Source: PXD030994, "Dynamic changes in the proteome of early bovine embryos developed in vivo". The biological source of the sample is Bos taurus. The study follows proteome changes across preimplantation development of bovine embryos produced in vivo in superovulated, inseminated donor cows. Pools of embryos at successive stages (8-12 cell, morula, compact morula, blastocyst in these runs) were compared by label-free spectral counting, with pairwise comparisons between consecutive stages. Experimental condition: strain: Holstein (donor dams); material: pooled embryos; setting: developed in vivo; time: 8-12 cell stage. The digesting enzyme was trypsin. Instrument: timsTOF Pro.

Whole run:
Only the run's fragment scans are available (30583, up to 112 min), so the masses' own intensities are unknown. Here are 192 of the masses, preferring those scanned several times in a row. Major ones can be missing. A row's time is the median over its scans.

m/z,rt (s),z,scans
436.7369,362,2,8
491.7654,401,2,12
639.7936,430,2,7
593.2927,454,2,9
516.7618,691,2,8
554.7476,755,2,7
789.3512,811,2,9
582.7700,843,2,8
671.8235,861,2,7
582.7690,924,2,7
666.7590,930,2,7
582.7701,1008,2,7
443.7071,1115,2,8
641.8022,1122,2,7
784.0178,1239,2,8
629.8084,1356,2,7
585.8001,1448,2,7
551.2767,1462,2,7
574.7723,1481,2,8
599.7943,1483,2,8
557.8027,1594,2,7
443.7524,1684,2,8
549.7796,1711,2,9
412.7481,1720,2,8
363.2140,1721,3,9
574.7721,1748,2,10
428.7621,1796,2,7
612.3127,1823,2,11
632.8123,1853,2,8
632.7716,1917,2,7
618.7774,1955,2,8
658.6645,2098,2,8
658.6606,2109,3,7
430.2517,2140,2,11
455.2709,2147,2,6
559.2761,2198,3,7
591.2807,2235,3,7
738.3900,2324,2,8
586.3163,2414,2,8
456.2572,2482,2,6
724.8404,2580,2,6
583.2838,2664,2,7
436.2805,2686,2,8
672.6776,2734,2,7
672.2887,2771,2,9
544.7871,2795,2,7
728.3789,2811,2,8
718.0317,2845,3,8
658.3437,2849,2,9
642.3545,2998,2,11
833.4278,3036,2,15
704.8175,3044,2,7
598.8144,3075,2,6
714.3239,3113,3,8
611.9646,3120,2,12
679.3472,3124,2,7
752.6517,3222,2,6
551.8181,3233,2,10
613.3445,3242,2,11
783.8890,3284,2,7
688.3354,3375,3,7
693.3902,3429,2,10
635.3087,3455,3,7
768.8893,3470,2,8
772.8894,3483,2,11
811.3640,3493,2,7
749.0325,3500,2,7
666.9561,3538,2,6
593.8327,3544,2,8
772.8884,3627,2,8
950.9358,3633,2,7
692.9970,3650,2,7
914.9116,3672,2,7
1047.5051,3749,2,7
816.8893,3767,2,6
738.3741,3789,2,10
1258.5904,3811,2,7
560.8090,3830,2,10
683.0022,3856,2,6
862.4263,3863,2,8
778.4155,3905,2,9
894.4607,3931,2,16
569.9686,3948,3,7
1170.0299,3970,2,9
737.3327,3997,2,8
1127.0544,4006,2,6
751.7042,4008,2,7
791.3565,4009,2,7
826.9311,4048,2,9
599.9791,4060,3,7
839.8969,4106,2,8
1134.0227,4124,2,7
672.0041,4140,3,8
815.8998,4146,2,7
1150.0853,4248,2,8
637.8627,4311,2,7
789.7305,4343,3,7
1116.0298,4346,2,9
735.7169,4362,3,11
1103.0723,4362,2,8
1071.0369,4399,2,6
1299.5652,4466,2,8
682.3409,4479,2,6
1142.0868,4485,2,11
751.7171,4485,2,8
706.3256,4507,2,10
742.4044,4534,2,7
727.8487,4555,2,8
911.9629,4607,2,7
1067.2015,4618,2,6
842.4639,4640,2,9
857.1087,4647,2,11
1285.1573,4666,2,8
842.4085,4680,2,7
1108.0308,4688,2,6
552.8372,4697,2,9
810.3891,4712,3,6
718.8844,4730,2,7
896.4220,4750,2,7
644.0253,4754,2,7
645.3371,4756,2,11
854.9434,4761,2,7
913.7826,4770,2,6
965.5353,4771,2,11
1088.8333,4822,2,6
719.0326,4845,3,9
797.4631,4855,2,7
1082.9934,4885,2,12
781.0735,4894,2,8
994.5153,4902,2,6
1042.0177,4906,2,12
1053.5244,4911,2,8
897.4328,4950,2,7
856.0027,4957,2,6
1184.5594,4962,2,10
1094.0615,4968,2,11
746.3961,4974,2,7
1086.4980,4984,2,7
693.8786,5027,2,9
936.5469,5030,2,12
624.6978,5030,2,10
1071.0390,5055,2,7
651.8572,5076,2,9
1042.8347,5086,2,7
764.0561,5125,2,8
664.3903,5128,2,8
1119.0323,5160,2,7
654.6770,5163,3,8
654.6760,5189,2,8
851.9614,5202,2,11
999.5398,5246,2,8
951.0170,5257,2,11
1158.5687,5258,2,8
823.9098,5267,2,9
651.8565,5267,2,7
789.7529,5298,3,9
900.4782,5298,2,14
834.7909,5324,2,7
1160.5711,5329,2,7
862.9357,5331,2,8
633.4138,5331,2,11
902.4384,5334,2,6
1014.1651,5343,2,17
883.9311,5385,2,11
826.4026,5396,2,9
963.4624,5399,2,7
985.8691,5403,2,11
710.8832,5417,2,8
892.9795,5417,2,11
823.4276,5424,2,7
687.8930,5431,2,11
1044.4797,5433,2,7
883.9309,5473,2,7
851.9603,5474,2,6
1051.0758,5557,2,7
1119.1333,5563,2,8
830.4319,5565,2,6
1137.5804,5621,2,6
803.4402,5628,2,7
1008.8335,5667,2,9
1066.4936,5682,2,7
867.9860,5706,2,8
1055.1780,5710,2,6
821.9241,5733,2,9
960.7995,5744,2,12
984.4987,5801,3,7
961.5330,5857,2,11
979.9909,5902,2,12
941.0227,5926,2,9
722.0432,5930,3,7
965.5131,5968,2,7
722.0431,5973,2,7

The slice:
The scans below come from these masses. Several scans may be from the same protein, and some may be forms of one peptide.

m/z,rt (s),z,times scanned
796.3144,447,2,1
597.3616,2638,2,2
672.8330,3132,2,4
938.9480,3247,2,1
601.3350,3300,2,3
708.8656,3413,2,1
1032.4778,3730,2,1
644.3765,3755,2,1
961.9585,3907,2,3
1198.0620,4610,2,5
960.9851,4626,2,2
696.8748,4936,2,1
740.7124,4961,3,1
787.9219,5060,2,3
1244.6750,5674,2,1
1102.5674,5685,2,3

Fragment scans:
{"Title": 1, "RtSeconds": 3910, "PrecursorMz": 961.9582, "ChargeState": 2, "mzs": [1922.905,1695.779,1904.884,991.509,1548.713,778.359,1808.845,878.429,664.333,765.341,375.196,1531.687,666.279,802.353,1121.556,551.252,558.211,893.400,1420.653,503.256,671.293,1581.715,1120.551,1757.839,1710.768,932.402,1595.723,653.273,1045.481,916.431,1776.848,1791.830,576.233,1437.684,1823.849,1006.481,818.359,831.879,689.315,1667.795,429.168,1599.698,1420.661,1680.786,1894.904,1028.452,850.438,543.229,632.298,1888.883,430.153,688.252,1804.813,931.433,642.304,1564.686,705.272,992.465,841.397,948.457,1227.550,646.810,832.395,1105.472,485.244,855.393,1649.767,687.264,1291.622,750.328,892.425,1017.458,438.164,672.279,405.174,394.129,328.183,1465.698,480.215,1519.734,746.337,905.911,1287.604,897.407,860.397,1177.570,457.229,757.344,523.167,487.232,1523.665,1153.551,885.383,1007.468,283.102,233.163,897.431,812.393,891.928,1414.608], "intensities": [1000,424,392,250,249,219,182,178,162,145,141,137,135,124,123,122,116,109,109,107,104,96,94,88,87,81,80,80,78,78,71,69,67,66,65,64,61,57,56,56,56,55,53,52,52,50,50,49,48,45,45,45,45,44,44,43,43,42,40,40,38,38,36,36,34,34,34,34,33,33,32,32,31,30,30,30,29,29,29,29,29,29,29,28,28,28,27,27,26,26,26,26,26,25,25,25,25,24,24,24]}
Assigned peaks: nothing assigned
Proposed peptides: no confident match

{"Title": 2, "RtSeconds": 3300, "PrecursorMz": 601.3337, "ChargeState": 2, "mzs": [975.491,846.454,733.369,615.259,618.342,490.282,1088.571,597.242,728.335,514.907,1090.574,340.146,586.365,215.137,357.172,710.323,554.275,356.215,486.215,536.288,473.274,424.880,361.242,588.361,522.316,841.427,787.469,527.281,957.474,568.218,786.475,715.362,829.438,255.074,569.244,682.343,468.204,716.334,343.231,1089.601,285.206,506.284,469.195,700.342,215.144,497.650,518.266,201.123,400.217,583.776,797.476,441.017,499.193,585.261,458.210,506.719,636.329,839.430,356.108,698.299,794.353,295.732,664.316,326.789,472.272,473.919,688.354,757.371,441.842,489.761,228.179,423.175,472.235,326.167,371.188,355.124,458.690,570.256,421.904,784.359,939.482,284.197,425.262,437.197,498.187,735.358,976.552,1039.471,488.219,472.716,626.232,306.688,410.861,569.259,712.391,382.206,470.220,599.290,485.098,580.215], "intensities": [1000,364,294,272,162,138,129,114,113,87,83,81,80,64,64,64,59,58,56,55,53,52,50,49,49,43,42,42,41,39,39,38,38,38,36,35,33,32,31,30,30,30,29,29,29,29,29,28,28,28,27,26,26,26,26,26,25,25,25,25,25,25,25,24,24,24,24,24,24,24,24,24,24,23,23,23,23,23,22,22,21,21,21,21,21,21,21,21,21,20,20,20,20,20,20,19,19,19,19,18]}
Assigned peaks: y(3) at 361.24, y(4) at 490.28, y(5) at 618.34, y(6) at 733.37, y(7) at 846.45, y(8) at 975.49, y(9) at 1088.57, b(3) at 356.22, b(6) at 712.39, b(7) at 841.43, y(3)-H2O at 343.23, y(4)-H2O at 472.27, y(6)-H2O at 715.36, y(6)-NH3 at 716.33, y(8)-H2O at 957.47, internal LT at 215.14, internal LDQ at 357.17, internal QEL at 371.19, internal QELT at 472.24, internal ELDQ at 486.22
Proposed peptides:
#1 ILELDQELTK (99%)
Source protein: DNA repair protein RAD50 (RAD50, G3X6W2)

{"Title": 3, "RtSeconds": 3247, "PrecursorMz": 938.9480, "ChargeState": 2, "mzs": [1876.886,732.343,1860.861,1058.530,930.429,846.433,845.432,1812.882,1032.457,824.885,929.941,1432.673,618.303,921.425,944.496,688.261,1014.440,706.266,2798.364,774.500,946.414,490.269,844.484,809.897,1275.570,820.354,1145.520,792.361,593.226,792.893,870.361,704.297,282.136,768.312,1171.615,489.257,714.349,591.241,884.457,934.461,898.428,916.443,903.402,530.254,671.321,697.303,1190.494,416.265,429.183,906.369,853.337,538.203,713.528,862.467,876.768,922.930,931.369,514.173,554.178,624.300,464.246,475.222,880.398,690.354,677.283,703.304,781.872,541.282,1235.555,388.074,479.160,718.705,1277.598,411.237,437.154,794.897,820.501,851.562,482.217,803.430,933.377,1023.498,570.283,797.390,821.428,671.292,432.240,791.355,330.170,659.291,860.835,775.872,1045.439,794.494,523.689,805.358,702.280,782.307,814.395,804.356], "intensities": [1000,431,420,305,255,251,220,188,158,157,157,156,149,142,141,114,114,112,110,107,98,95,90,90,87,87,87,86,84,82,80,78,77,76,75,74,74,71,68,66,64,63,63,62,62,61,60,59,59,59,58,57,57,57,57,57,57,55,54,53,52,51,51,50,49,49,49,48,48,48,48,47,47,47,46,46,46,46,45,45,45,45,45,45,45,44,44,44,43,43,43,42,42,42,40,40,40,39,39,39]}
Assigned peaks: y(4) at 432.24, y(5) at 489.26, y(6) at 618.30, y(7) at 732.34, y(8) at 845.43, y(9) at 944.50, y(10) at 1058.53, y(11) at 1171.62, y(13) at 1432.67, y(15)^2 at 824.89, b(6) at 706.27, b(8) at 933.38, b(9) at 1032.46, b(10) at 1145.52, y(9)-NH3^2 at 464.25, y(15)-CH4SO^2 at 792.89, b(6)-H2O at 688.26, b(9)-H2O at 1014.44, p-H2O^2 at 929.94, p-NH3^2 at 930.43, p at 1876.89
Proposed peptides:
#1 EVTDM(ox)NLNVINEGGIDK (99%)
Source protein: Protein Niban 2 (NIBAN2, A0AAA9RW37)

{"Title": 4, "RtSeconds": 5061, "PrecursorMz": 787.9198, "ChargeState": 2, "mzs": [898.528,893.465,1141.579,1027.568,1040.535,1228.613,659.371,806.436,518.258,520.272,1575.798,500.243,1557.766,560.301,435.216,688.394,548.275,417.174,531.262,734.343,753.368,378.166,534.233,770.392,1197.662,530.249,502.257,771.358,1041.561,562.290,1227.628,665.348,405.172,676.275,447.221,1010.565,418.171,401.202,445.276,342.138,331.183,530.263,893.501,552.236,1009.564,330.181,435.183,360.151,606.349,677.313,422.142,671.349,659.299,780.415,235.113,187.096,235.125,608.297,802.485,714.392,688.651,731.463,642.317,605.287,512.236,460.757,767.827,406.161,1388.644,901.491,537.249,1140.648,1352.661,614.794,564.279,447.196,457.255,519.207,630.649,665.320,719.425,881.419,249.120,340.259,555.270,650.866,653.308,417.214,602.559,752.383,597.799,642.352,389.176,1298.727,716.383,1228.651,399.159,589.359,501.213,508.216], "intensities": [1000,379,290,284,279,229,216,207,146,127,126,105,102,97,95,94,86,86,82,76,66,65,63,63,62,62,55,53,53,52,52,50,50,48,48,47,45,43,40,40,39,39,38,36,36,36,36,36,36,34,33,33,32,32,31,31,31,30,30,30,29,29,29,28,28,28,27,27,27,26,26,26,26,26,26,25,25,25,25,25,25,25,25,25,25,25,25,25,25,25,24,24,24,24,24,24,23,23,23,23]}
Assigned peaks: y(6) at 688.39, y(8) at 898.53, y(9) at 1027.57, y(10) at 1140.65, y(11) at 1197.66, y(12) at 1298.73, b(3) at 378.17, b(4) at 435.18, b(5) at 548.28, b(6) at 677.31, y(9)-H2O at 1009.56, y(9)-NH3 at 1010.57, y(13)-H2O^2 at 714.39, b(3)-H2O at 360.15, b(4)-H2O at 417.17, b(5)-H2O at 530.26, b(6)-H2O at 659.30, a(2) at 249.12, a(5) at 520.27, internal TGLE at 401.20
Proposed peptides:
#1 EFTGLEPIVSDVIR (90%)
Source protein: Cochlin (COCH, Q5EA64)

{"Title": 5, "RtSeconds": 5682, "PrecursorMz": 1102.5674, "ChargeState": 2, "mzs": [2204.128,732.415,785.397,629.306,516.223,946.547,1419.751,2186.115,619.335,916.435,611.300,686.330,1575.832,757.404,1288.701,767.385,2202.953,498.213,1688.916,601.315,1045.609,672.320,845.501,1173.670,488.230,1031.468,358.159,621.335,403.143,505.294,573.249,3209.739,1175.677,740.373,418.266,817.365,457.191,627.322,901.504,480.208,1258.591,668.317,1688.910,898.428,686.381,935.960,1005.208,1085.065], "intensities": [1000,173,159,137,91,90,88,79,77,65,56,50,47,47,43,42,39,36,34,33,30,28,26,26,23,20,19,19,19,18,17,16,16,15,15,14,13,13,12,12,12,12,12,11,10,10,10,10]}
Assigned peaks: y(4) at 418.27, y(5) at 505.29, y(6) at 619.34, y(7) at 732.42, y(8) at 845.50, y(9) at 946.55, y(10) at 1045.61, y(11) at 1173.67, y(12) at 1288.70, y(13) at 1419.75, y(15) at 1575.83, y(16) at 1688.92, y(17)^2 at 901.50, b(4) at 403.14, b(5) at 516.22, b(6) at 629.31, b(7) at 686.33, b(8) at 785.40, b(9) at 916.44, b(10) at 1031.47, b(12) at 1258.59, y(6)-H2O at 601.32, b(5)-H2O at 498.21, b(6)-H2O at 611.30, b(7)-H2O at 668.32, b(8)-H2O at 767.39, b(9)-H2O at 898.43, a(5) at 488.23, a(8) at 757.40, p at 2204.13, internal DEL at 358.16
Proposed peptides:
#1 GTDELLGVMDQVTIINSTLGK (99%)
Source protein: 2-amino-3-ketobutyrate coenzyme A ligase, mitochondrial (GCAT, Q0P5L8)

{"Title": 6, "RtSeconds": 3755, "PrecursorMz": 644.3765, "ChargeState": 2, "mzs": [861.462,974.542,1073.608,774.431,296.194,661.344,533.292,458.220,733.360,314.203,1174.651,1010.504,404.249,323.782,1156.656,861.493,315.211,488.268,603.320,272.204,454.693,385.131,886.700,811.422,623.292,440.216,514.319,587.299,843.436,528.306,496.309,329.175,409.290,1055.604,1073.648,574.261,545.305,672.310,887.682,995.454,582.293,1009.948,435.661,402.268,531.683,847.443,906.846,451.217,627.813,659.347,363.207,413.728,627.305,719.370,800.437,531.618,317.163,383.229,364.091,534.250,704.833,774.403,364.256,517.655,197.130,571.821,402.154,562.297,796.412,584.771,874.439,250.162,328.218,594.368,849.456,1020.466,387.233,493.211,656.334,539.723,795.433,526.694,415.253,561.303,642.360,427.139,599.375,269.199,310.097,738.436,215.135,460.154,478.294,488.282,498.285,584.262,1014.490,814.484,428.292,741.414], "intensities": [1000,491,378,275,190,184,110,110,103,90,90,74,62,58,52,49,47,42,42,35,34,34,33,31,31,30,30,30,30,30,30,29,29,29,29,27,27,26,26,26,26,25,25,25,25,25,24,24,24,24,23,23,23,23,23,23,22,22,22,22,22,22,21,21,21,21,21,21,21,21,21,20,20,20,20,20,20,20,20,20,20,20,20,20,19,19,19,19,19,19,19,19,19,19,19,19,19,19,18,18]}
Assigned peaks: y(4) at 404.25, y(5) at 533.29, y(6) at 661.34, y(7) at 774.43, y(8) at 861.46, y(9) at 974.54, y(10) at 1073.61, y(11) at 1174.65, b(2) at 215.14, b(3) at 314.20, b(5) at 514.32, y(8)-H2O at 843.44, y(10)-H2O at 1055.60, y(10)-H2O^2 at 528.31, y(11)-H2O at 1156.66, b(2)-H2O at 197.13, b(3)-H2O at 296.19, b(5)-H2O at 496.31, b(7)-NH3 at 738.44, internal SLQE at 458.22
Proposed peptides:
#1 LTVLSLQESGLK (99%)
Source protein: Filamin B (FLNB, E1BKX7)

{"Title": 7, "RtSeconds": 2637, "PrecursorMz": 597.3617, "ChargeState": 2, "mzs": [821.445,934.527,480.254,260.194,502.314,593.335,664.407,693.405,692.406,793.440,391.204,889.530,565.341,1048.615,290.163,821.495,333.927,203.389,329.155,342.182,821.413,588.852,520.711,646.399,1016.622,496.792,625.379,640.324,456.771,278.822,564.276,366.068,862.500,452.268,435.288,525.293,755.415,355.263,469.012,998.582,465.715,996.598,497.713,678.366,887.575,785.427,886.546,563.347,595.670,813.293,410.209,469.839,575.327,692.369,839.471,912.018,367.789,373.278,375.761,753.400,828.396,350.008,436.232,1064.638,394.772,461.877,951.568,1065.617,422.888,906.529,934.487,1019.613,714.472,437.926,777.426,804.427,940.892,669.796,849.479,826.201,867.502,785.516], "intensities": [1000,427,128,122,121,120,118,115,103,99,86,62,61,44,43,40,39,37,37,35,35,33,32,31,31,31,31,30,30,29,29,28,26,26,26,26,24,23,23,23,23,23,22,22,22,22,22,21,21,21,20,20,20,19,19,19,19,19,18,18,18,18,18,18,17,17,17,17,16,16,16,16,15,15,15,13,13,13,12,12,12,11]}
Assigned peaks: y(2) at 260.19, y(3) at 373.28, y(4) at 502.31, y(6) at 714.47, y(7) at 785.52, b(5) at 480.25, b(6) at 593.34, b(7) at 692.41, b(8) at 821.45, b(9) at 934.53, b(4)-H2O at 391.20, b(6)-H2O at 575.33, a(6) at 565.34, a(7) at 664.41, a(9) at 906.53, p-NH3^2 at 588.85
Proposed peptides:
#1 SLAHALVEIIK (98%)
Source protein: DNA repair protein RAD50 (RAD50, G3X6W2)

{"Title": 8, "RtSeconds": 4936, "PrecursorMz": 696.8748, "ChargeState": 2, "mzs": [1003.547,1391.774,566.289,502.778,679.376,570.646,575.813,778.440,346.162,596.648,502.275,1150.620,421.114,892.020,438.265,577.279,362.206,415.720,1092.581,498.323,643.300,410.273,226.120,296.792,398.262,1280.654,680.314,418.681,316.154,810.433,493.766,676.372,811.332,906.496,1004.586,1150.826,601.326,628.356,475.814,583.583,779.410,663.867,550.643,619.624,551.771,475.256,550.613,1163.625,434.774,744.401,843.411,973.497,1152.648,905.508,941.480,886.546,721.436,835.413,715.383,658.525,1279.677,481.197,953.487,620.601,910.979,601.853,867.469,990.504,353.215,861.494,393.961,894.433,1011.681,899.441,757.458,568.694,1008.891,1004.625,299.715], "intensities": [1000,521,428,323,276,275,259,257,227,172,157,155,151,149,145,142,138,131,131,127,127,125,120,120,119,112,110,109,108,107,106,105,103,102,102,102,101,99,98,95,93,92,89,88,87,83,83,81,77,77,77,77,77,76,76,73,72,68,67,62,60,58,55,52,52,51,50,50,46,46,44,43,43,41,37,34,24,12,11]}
Assigned peaks: y(4) at 566.29, y(5) at 679.38, y(6) at 778.44, y(7) at 906.50, y(8) at 1003.55, y(8)^2 at 502.28, y(9) at 1150.62, y(9)^2 at 575.81, y(10) at 1279.68, y(8)-NH3^2 at 493.77, b(7)-NH3 at 810.43, b(8)-NH3 at 973.50, a(3) at 362.21, internal PQVL at 438.27, internal PQVLY at 601.33
Proposed peptides:
#1 LEFPQVLYLDR (99%)
Source protein: a variant or close relative of Ubiquitin carboxyl-terminal hydrolase 28 (USP28, A0A3Q1MAA7)

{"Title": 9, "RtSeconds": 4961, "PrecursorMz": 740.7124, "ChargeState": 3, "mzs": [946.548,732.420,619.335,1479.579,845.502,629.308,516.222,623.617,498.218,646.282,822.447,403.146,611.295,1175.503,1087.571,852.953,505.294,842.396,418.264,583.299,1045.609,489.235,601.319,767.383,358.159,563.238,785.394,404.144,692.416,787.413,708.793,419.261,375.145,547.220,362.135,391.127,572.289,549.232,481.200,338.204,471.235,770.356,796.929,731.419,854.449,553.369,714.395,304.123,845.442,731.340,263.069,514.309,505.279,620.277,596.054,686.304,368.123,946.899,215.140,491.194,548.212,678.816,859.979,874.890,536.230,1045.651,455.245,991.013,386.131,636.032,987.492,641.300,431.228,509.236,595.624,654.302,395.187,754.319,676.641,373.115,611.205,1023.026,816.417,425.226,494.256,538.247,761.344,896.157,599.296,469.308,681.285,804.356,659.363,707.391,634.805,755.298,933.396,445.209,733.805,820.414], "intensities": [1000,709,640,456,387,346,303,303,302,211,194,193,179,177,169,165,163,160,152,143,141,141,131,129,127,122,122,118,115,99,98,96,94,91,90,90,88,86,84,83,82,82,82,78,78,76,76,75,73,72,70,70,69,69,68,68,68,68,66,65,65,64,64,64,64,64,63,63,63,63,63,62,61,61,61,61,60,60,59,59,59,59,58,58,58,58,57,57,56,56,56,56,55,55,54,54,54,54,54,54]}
Compared with scan 5, the neutral mass is about 16.00 Da heavier. Shared peaks include scan 5's b(8), y(4), y(5), y(6), y(7), y(8), y(9) and y(10).
Assigned peaks: y(4) at 418.26, y(5) at 505.29, y(6) at 619.34, y(7) at 732.42, y(8) at 845.50, y(9) at 946.55, y(10) at 1045.61, y(16)^2 at 852.95, b(4) at 403.15, b(5) at 516.22, b(6) at 629.31, b(8) at 785.39, b(11) at 1175.50, y(6)-H2O at 601.32, y(7)-H2O at 714.40, y(10)-H2O^2 at 514.31, y(15)-H2O^2 at 787.41, y(19)-NH3^2 at 1023.03, b(5)-H2O at 498.22, b(6)-H2O at 611.30, b(8)-H2O at 767.38, a(4) at 375.15, internal M(ox)D at 263.07, internal DEL at 358.16, internal VM(ox)D at 362.14, internal M(ox)DQ at 391.13
Proposed peptides:
#1 GTDELLGVM(ox)DQVTIINSTLGK (99%)
Source protein: 2-amino-3-ketobutyrate coenzyme A ligase, mitochondrial (GCAT, Q0P5L8)

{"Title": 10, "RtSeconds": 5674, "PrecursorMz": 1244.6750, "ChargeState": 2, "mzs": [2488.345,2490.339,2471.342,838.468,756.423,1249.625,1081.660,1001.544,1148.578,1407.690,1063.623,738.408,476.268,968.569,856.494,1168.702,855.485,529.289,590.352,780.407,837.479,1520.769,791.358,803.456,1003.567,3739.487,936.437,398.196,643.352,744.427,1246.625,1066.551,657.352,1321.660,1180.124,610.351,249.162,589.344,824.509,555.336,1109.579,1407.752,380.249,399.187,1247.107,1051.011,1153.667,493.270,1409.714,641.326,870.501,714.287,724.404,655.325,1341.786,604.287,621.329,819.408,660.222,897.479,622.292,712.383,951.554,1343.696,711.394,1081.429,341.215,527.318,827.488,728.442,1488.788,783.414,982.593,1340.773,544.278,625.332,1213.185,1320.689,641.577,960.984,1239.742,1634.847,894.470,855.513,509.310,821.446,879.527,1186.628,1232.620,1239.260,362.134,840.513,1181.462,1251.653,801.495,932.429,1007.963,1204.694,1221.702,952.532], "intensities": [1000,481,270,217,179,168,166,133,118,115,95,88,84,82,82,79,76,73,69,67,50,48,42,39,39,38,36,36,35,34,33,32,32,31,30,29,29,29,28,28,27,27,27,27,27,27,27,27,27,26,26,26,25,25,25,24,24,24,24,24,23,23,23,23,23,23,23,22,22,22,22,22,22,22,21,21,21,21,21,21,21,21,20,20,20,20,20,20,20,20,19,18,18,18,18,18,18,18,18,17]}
Assigned peaks: y(4) at 476.27, y(5) at 589.34, y(7) at 803.46, y(9) at 1001.54, y(10) at 1148.58, y(11) at 1249.63, y(11)^2 at 625.33, y(12) at 1320.69, y(13) at 1407.69, y(14) at 1520.77, b(5) at 529.29, b(6) at 657.35, b(7) at 756.42, b(8) at 855.49, b(9) at 968.57, b(10) at 1081.66, b(11) at 1168.70, b(12) at 1239.74, b(13) at 1340.77, y(11)-NH3 at 1232.62, y(13)-CH4SO at 1343.70, b(4)-H2O at 398.20, b(4)-NH3 at 399.19, b(7)-H2O at 738.41, b(8)-H2O at 837.48, b(8)-NH3 at 838.47, b(9)-NH3 at 951.55, b(10)-H2O at 1063.62, b(12)-H2O at 1221.70, a(8) at 827.49, p at 2488.35, internal IQV at 341.22, internal PTDVLE at 655.33, b(8) 13C at 856.49, b(13) 13C at 1341.79
Proposed peptides:
#1 LNTSIQVVLLSATM(ox)PTDVLEVTK (99%)
Source protein: Eukaryotic initiation factor 4A-II (EIF4A2, Q3SZ65)

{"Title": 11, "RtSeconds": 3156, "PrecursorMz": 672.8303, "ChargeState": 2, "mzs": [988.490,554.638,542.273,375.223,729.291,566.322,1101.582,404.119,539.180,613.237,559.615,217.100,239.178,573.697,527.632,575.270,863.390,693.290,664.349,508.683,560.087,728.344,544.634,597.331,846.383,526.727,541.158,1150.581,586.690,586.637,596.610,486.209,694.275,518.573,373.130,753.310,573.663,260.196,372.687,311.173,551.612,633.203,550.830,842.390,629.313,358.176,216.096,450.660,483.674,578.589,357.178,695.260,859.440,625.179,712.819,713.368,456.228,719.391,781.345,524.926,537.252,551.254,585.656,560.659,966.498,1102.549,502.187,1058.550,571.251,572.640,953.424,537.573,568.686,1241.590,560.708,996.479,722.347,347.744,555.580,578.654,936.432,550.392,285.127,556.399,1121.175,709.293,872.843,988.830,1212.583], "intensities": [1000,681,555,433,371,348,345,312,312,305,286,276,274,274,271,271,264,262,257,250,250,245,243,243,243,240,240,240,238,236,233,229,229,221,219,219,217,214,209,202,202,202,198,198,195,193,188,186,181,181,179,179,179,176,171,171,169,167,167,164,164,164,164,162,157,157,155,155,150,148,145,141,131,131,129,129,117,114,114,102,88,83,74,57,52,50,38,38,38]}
Assigned peaks: y(2) at 260.20, y(3) at 375.22, y(7) at 859.44, y(8) at 988.49, y(9) at 1101.58, b(3) at 357.18, b(6) at 729.29, b(7) at 842.39, b(8)-NH3 at 953.42, a(2) at 216.10
Proposed peptides:
#1 NEIEQDIQDLK (99%)
Source protein: Ubiquitin carboxyl-terminal hydrolase 28 (USP28, A0A3Q1MAA7)

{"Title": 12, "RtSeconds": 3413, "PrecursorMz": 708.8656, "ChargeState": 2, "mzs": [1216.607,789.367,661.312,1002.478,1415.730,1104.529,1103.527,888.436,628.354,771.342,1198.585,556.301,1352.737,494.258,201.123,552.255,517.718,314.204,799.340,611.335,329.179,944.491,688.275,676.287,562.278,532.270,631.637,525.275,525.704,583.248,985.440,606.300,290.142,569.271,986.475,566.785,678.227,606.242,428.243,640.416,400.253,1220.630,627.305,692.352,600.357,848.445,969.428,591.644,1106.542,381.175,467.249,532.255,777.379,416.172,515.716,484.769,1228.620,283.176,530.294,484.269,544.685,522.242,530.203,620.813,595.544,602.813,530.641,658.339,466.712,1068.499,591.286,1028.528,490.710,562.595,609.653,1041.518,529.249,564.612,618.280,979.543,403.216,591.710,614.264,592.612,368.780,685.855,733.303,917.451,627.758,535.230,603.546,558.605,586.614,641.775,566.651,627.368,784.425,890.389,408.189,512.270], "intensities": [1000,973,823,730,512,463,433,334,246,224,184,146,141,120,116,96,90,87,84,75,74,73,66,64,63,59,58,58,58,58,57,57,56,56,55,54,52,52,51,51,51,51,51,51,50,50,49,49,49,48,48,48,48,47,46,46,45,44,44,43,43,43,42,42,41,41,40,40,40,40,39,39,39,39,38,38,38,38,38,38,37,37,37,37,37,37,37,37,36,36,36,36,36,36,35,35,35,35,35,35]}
Assigned peaks: y(2) at 290.14, y(4) at 532.27, y(5) at 661.31, y(6) at 789.37, y(7) at 888.44, y(8) at 1002.48, y(9) at 1103.53, y(10) at 1216.61, y(11)^2 at 658.34, b(2) at 201.12, b(3) at 314.20, b(6) at 628.35, y(8)-NH3 at 985.44, y(10)-H2O at 1198.59, b(5)-NH3 at 512.27, b(6)-NH3 at 611.34, internal LTN at 329.18, y(9) 13C at 1104.53
Proposed peptides:
#1 TVLTNVQEELDR (99%)
Source protein: Dynein light intermediate chain (DYNC1LI2, A0AAA9TTF2)

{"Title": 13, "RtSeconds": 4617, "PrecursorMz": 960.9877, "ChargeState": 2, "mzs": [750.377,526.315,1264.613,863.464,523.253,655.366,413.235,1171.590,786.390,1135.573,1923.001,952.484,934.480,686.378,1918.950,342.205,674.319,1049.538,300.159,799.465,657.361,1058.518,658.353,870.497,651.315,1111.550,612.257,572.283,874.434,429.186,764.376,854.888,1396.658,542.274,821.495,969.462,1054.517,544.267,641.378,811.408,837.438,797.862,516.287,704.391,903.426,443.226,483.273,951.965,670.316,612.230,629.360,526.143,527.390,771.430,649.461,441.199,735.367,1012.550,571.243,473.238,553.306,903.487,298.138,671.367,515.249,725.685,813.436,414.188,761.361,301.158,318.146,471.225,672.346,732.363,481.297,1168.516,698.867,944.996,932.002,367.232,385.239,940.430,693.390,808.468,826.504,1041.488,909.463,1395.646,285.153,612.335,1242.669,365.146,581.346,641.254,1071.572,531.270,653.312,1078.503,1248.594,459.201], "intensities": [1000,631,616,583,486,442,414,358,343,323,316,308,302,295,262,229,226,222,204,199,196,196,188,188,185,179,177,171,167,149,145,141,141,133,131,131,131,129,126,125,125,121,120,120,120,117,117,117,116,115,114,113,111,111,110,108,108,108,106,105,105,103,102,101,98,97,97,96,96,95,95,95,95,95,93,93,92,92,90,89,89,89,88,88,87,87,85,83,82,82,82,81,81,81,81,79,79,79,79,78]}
Assigned peaks: y(5) at 523.25, y(6) at 651.32, y(7) at 750.38, y(8) at 863.46, y(11) at 1135.57, y(12) at 1264.61, y(13) at 1395.65, y(15)^2 at 811.41, b(3) at 300.16, b(4) at 413.24, b(5) at 526.32, b(6) at 657.36, b(10) at 1058.52, b(11) at 1171.59, y(7)-CH4SO at 686.38, y(7)-H2O at 732.36, y(8)-CH4SO at 799.47, y(9)-CH4SO at 870.50, y(11)-CH4SO at 1071.57, b(9)-H2O at 969.46, b(10)-NH3 at 1041.49, p-NH3^2 at 952.48, internal DLLM at 473.24
Proposed peptides:
#1 ALDLLMESNAIVQSM(ox)AAK (99%)
Source protein: 2-amino-3-ketobutyrate coenzyme A ligase, mitochondrial (GCAT, Q0P5L8)

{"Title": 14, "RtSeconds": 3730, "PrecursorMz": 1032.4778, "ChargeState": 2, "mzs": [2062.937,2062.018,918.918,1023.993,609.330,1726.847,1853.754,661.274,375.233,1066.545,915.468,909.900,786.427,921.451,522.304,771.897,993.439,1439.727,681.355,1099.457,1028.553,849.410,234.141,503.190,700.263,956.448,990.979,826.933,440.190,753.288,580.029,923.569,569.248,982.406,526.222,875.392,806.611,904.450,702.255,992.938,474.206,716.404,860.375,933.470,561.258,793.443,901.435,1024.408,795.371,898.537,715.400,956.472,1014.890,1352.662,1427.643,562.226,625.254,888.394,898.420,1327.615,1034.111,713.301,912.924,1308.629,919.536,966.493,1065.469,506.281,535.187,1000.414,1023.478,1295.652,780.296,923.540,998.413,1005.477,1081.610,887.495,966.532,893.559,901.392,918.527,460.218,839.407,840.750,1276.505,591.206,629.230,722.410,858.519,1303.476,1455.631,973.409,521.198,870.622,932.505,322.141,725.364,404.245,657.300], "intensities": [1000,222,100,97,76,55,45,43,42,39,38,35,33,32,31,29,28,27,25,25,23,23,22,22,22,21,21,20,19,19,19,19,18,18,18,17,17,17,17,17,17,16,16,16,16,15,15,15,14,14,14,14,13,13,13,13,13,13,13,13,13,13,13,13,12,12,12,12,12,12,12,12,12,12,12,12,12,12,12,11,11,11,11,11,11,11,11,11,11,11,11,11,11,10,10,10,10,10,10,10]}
Assigned peaks: y(3) at 375.23, y(4) at 522.30, y(5) at 609.33, y(6) at 722.41, y(7) at 793.44, y(10) at 1066.55, y(13) at 1295.65, y(14) at 1352.66, y(15) at 1439.73, y(17)^2 at 875.39, y(18)^2 at 918.92, b(5) at 625.25, b(10) at 998.41, b(11) at 1099.46, b(15) at 1455.63, y(18)-H2O^2 at 909.90, b(4)-H2O at 460.22, b(5)-CH4SO at 561.26, a(15) at 1427.64, p-H2O^2 at 1023.48
Proposed peptides:
#1 NISYM(ox)SGGTATGDAISFTVR (99%)
Source protein: Cochlin (COCH, Q5EA64)

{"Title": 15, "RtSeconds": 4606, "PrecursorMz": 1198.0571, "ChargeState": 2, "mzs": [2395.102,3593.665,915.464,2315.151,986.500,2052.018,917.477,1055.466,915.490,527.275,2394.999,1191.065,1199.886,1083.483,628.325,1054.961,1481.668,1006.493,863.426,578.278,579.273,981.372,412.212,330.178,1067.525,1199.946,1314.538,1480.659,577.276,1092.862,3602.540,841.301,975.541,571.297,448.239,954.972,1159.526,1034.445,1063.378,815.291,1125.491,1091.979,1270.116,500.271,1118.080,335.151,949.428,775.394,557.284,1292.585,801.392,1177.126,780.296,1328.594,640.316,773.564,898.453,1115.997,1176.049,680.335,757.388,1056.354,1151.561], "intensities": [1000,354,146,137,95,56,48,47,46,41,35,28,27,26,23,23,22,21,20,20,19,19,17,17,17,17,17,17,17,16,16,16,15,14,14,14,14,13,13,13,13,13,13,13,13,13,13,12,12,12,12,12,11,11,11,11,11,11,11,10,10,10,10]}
Assigned peaks: y(2) at 335.15, y(3) at 448.24, y(4) at 577.28, y(7) at 915.46, y(8) at 986.50, y(20)^2 at 1091.98, b(5) at 500.27, b(6) at 557.28, b(7) at 628.33, b(8) at 775.39, b(15) at 1480.66, y(6)-NH3 at 801.39, y(7)-NH3 at 898.45, y(20)-NH3^2 at 1083.48, b(8)-H2O at 757.39, p at 2395.10, b(15) 13C at 1481.67
Proposed peptides:
#1 LVATDGAFSM(ox)DGDIAPLQEIC(cam)R (90%)
Source protein: 2-amino-3-ketobutyrate coenzyme A ligase, mitochondrial (GCAT, Q0P5L8)

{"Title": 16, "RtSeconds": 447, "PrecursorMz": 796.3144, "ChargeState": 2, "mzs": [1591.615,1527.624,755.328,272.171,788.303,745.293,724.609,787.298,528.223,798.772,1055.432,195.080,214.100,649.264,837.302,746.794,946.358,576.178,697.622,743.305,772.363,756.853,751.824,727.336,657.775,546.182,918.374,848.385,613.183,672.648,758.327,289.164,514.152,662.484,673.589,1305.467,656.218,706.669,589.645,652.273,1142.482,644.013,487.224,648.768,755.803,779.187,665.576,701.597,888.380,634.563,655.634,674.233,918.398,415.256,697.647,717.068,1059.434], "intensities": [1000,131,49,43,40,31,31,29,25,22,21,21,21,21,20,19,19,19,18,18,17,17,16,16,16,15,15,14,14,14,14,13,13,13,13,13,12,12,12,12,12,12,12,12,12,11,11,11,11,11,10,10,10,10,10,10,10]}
Assigned peaks: y(2) at 289.16, y(6) at 755.33, y(7) at 918.40, y(8)^2 at 528.22, y(9) at 1142.48, b(6) at 674.23, b(7) at 837.30, y(4)-H2O at 487.22, y(11)-NH3^2 at 648.77, b(6)-H2O at 656.22, p-H2O^2 at 787.30, p at 1591.62
Proposed peptides:
#1 M(ox)MNGSHYSYSENR (60%)
#2 MM(ox)NGSHYSYSENR (30%)
Source protein: Parkinson disease protein 7 homolog (PARK7, Q5E946)

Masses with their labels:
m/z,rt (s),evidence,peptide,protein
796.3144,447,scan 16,M(ox)MNGSHYSYSENR (site uncertain),PARK7
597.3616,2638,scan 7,SLAHALVEIIK,RAD50
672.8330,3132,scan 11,NEIEQDIQDLK,USP28
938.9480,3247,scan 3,EVTDM(ox)NLNVINEGGIDK,NIBAN2
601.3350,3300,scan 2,ILELDQELTK,RAD50
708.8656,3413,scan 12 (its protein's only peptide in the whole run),TVLTNVQEELDR,DYNC1LI2 (rests on one peptide)
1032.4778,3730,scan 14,NISYM(ox)SGGTATGDAISFTVR,COCH
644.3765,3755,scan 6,LTVLSLQESGLK,FLNB
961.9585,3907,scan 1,unknown,-
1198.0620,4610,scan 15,LVATDGAFSM(ox)DGDIAPLQEIC(cam)R,GCAT
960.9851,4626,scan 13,ALDLLMESNAIVQSM(ox)AAK,GCAT
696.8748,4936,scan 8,LEFPQVLYLDR,a variant or close relative of USP28
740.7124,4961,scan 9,GTDELLGVM(ox)DQVTIINSTLGK,GCAT
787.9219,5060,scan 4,EFTGLEPIVSDVIR,COCH
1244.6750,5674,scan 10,LNTSIQVVLLSATM(ox)PTDVLEVTK,EIF4A2
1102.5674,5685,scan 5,GTDELLGVMDQVTIINSTLGK,GCAT

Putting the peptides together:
- Scans 2 and 7: 2 peptides of DNA repair protein RAD50 (RAD50, G3X6W2). These scans cover residues 474-483 and 1244-1254 of its 1312 residues.
- Scans 4 and 14: 2 peptides of Cochlin (COCH, Q5EA64). These scans cover residues 436-455 and 526-539 of its 550 residues.
- Scans 5, 9, 13 and 15: 3 peptides of 2-amino-3-ketobutyrate coenzyme A ligase, mitochondrial (GCAT, Q0P5L8). These scans cover residues 198-219, 245-265 and 309-326 of its 419 residues.
- Scans 8 and 11: 2 peptides of Ubiquitin carboxyl-terminal hydrolase 28 (USP28, A0A3Q1MAA7) or of its close relatives.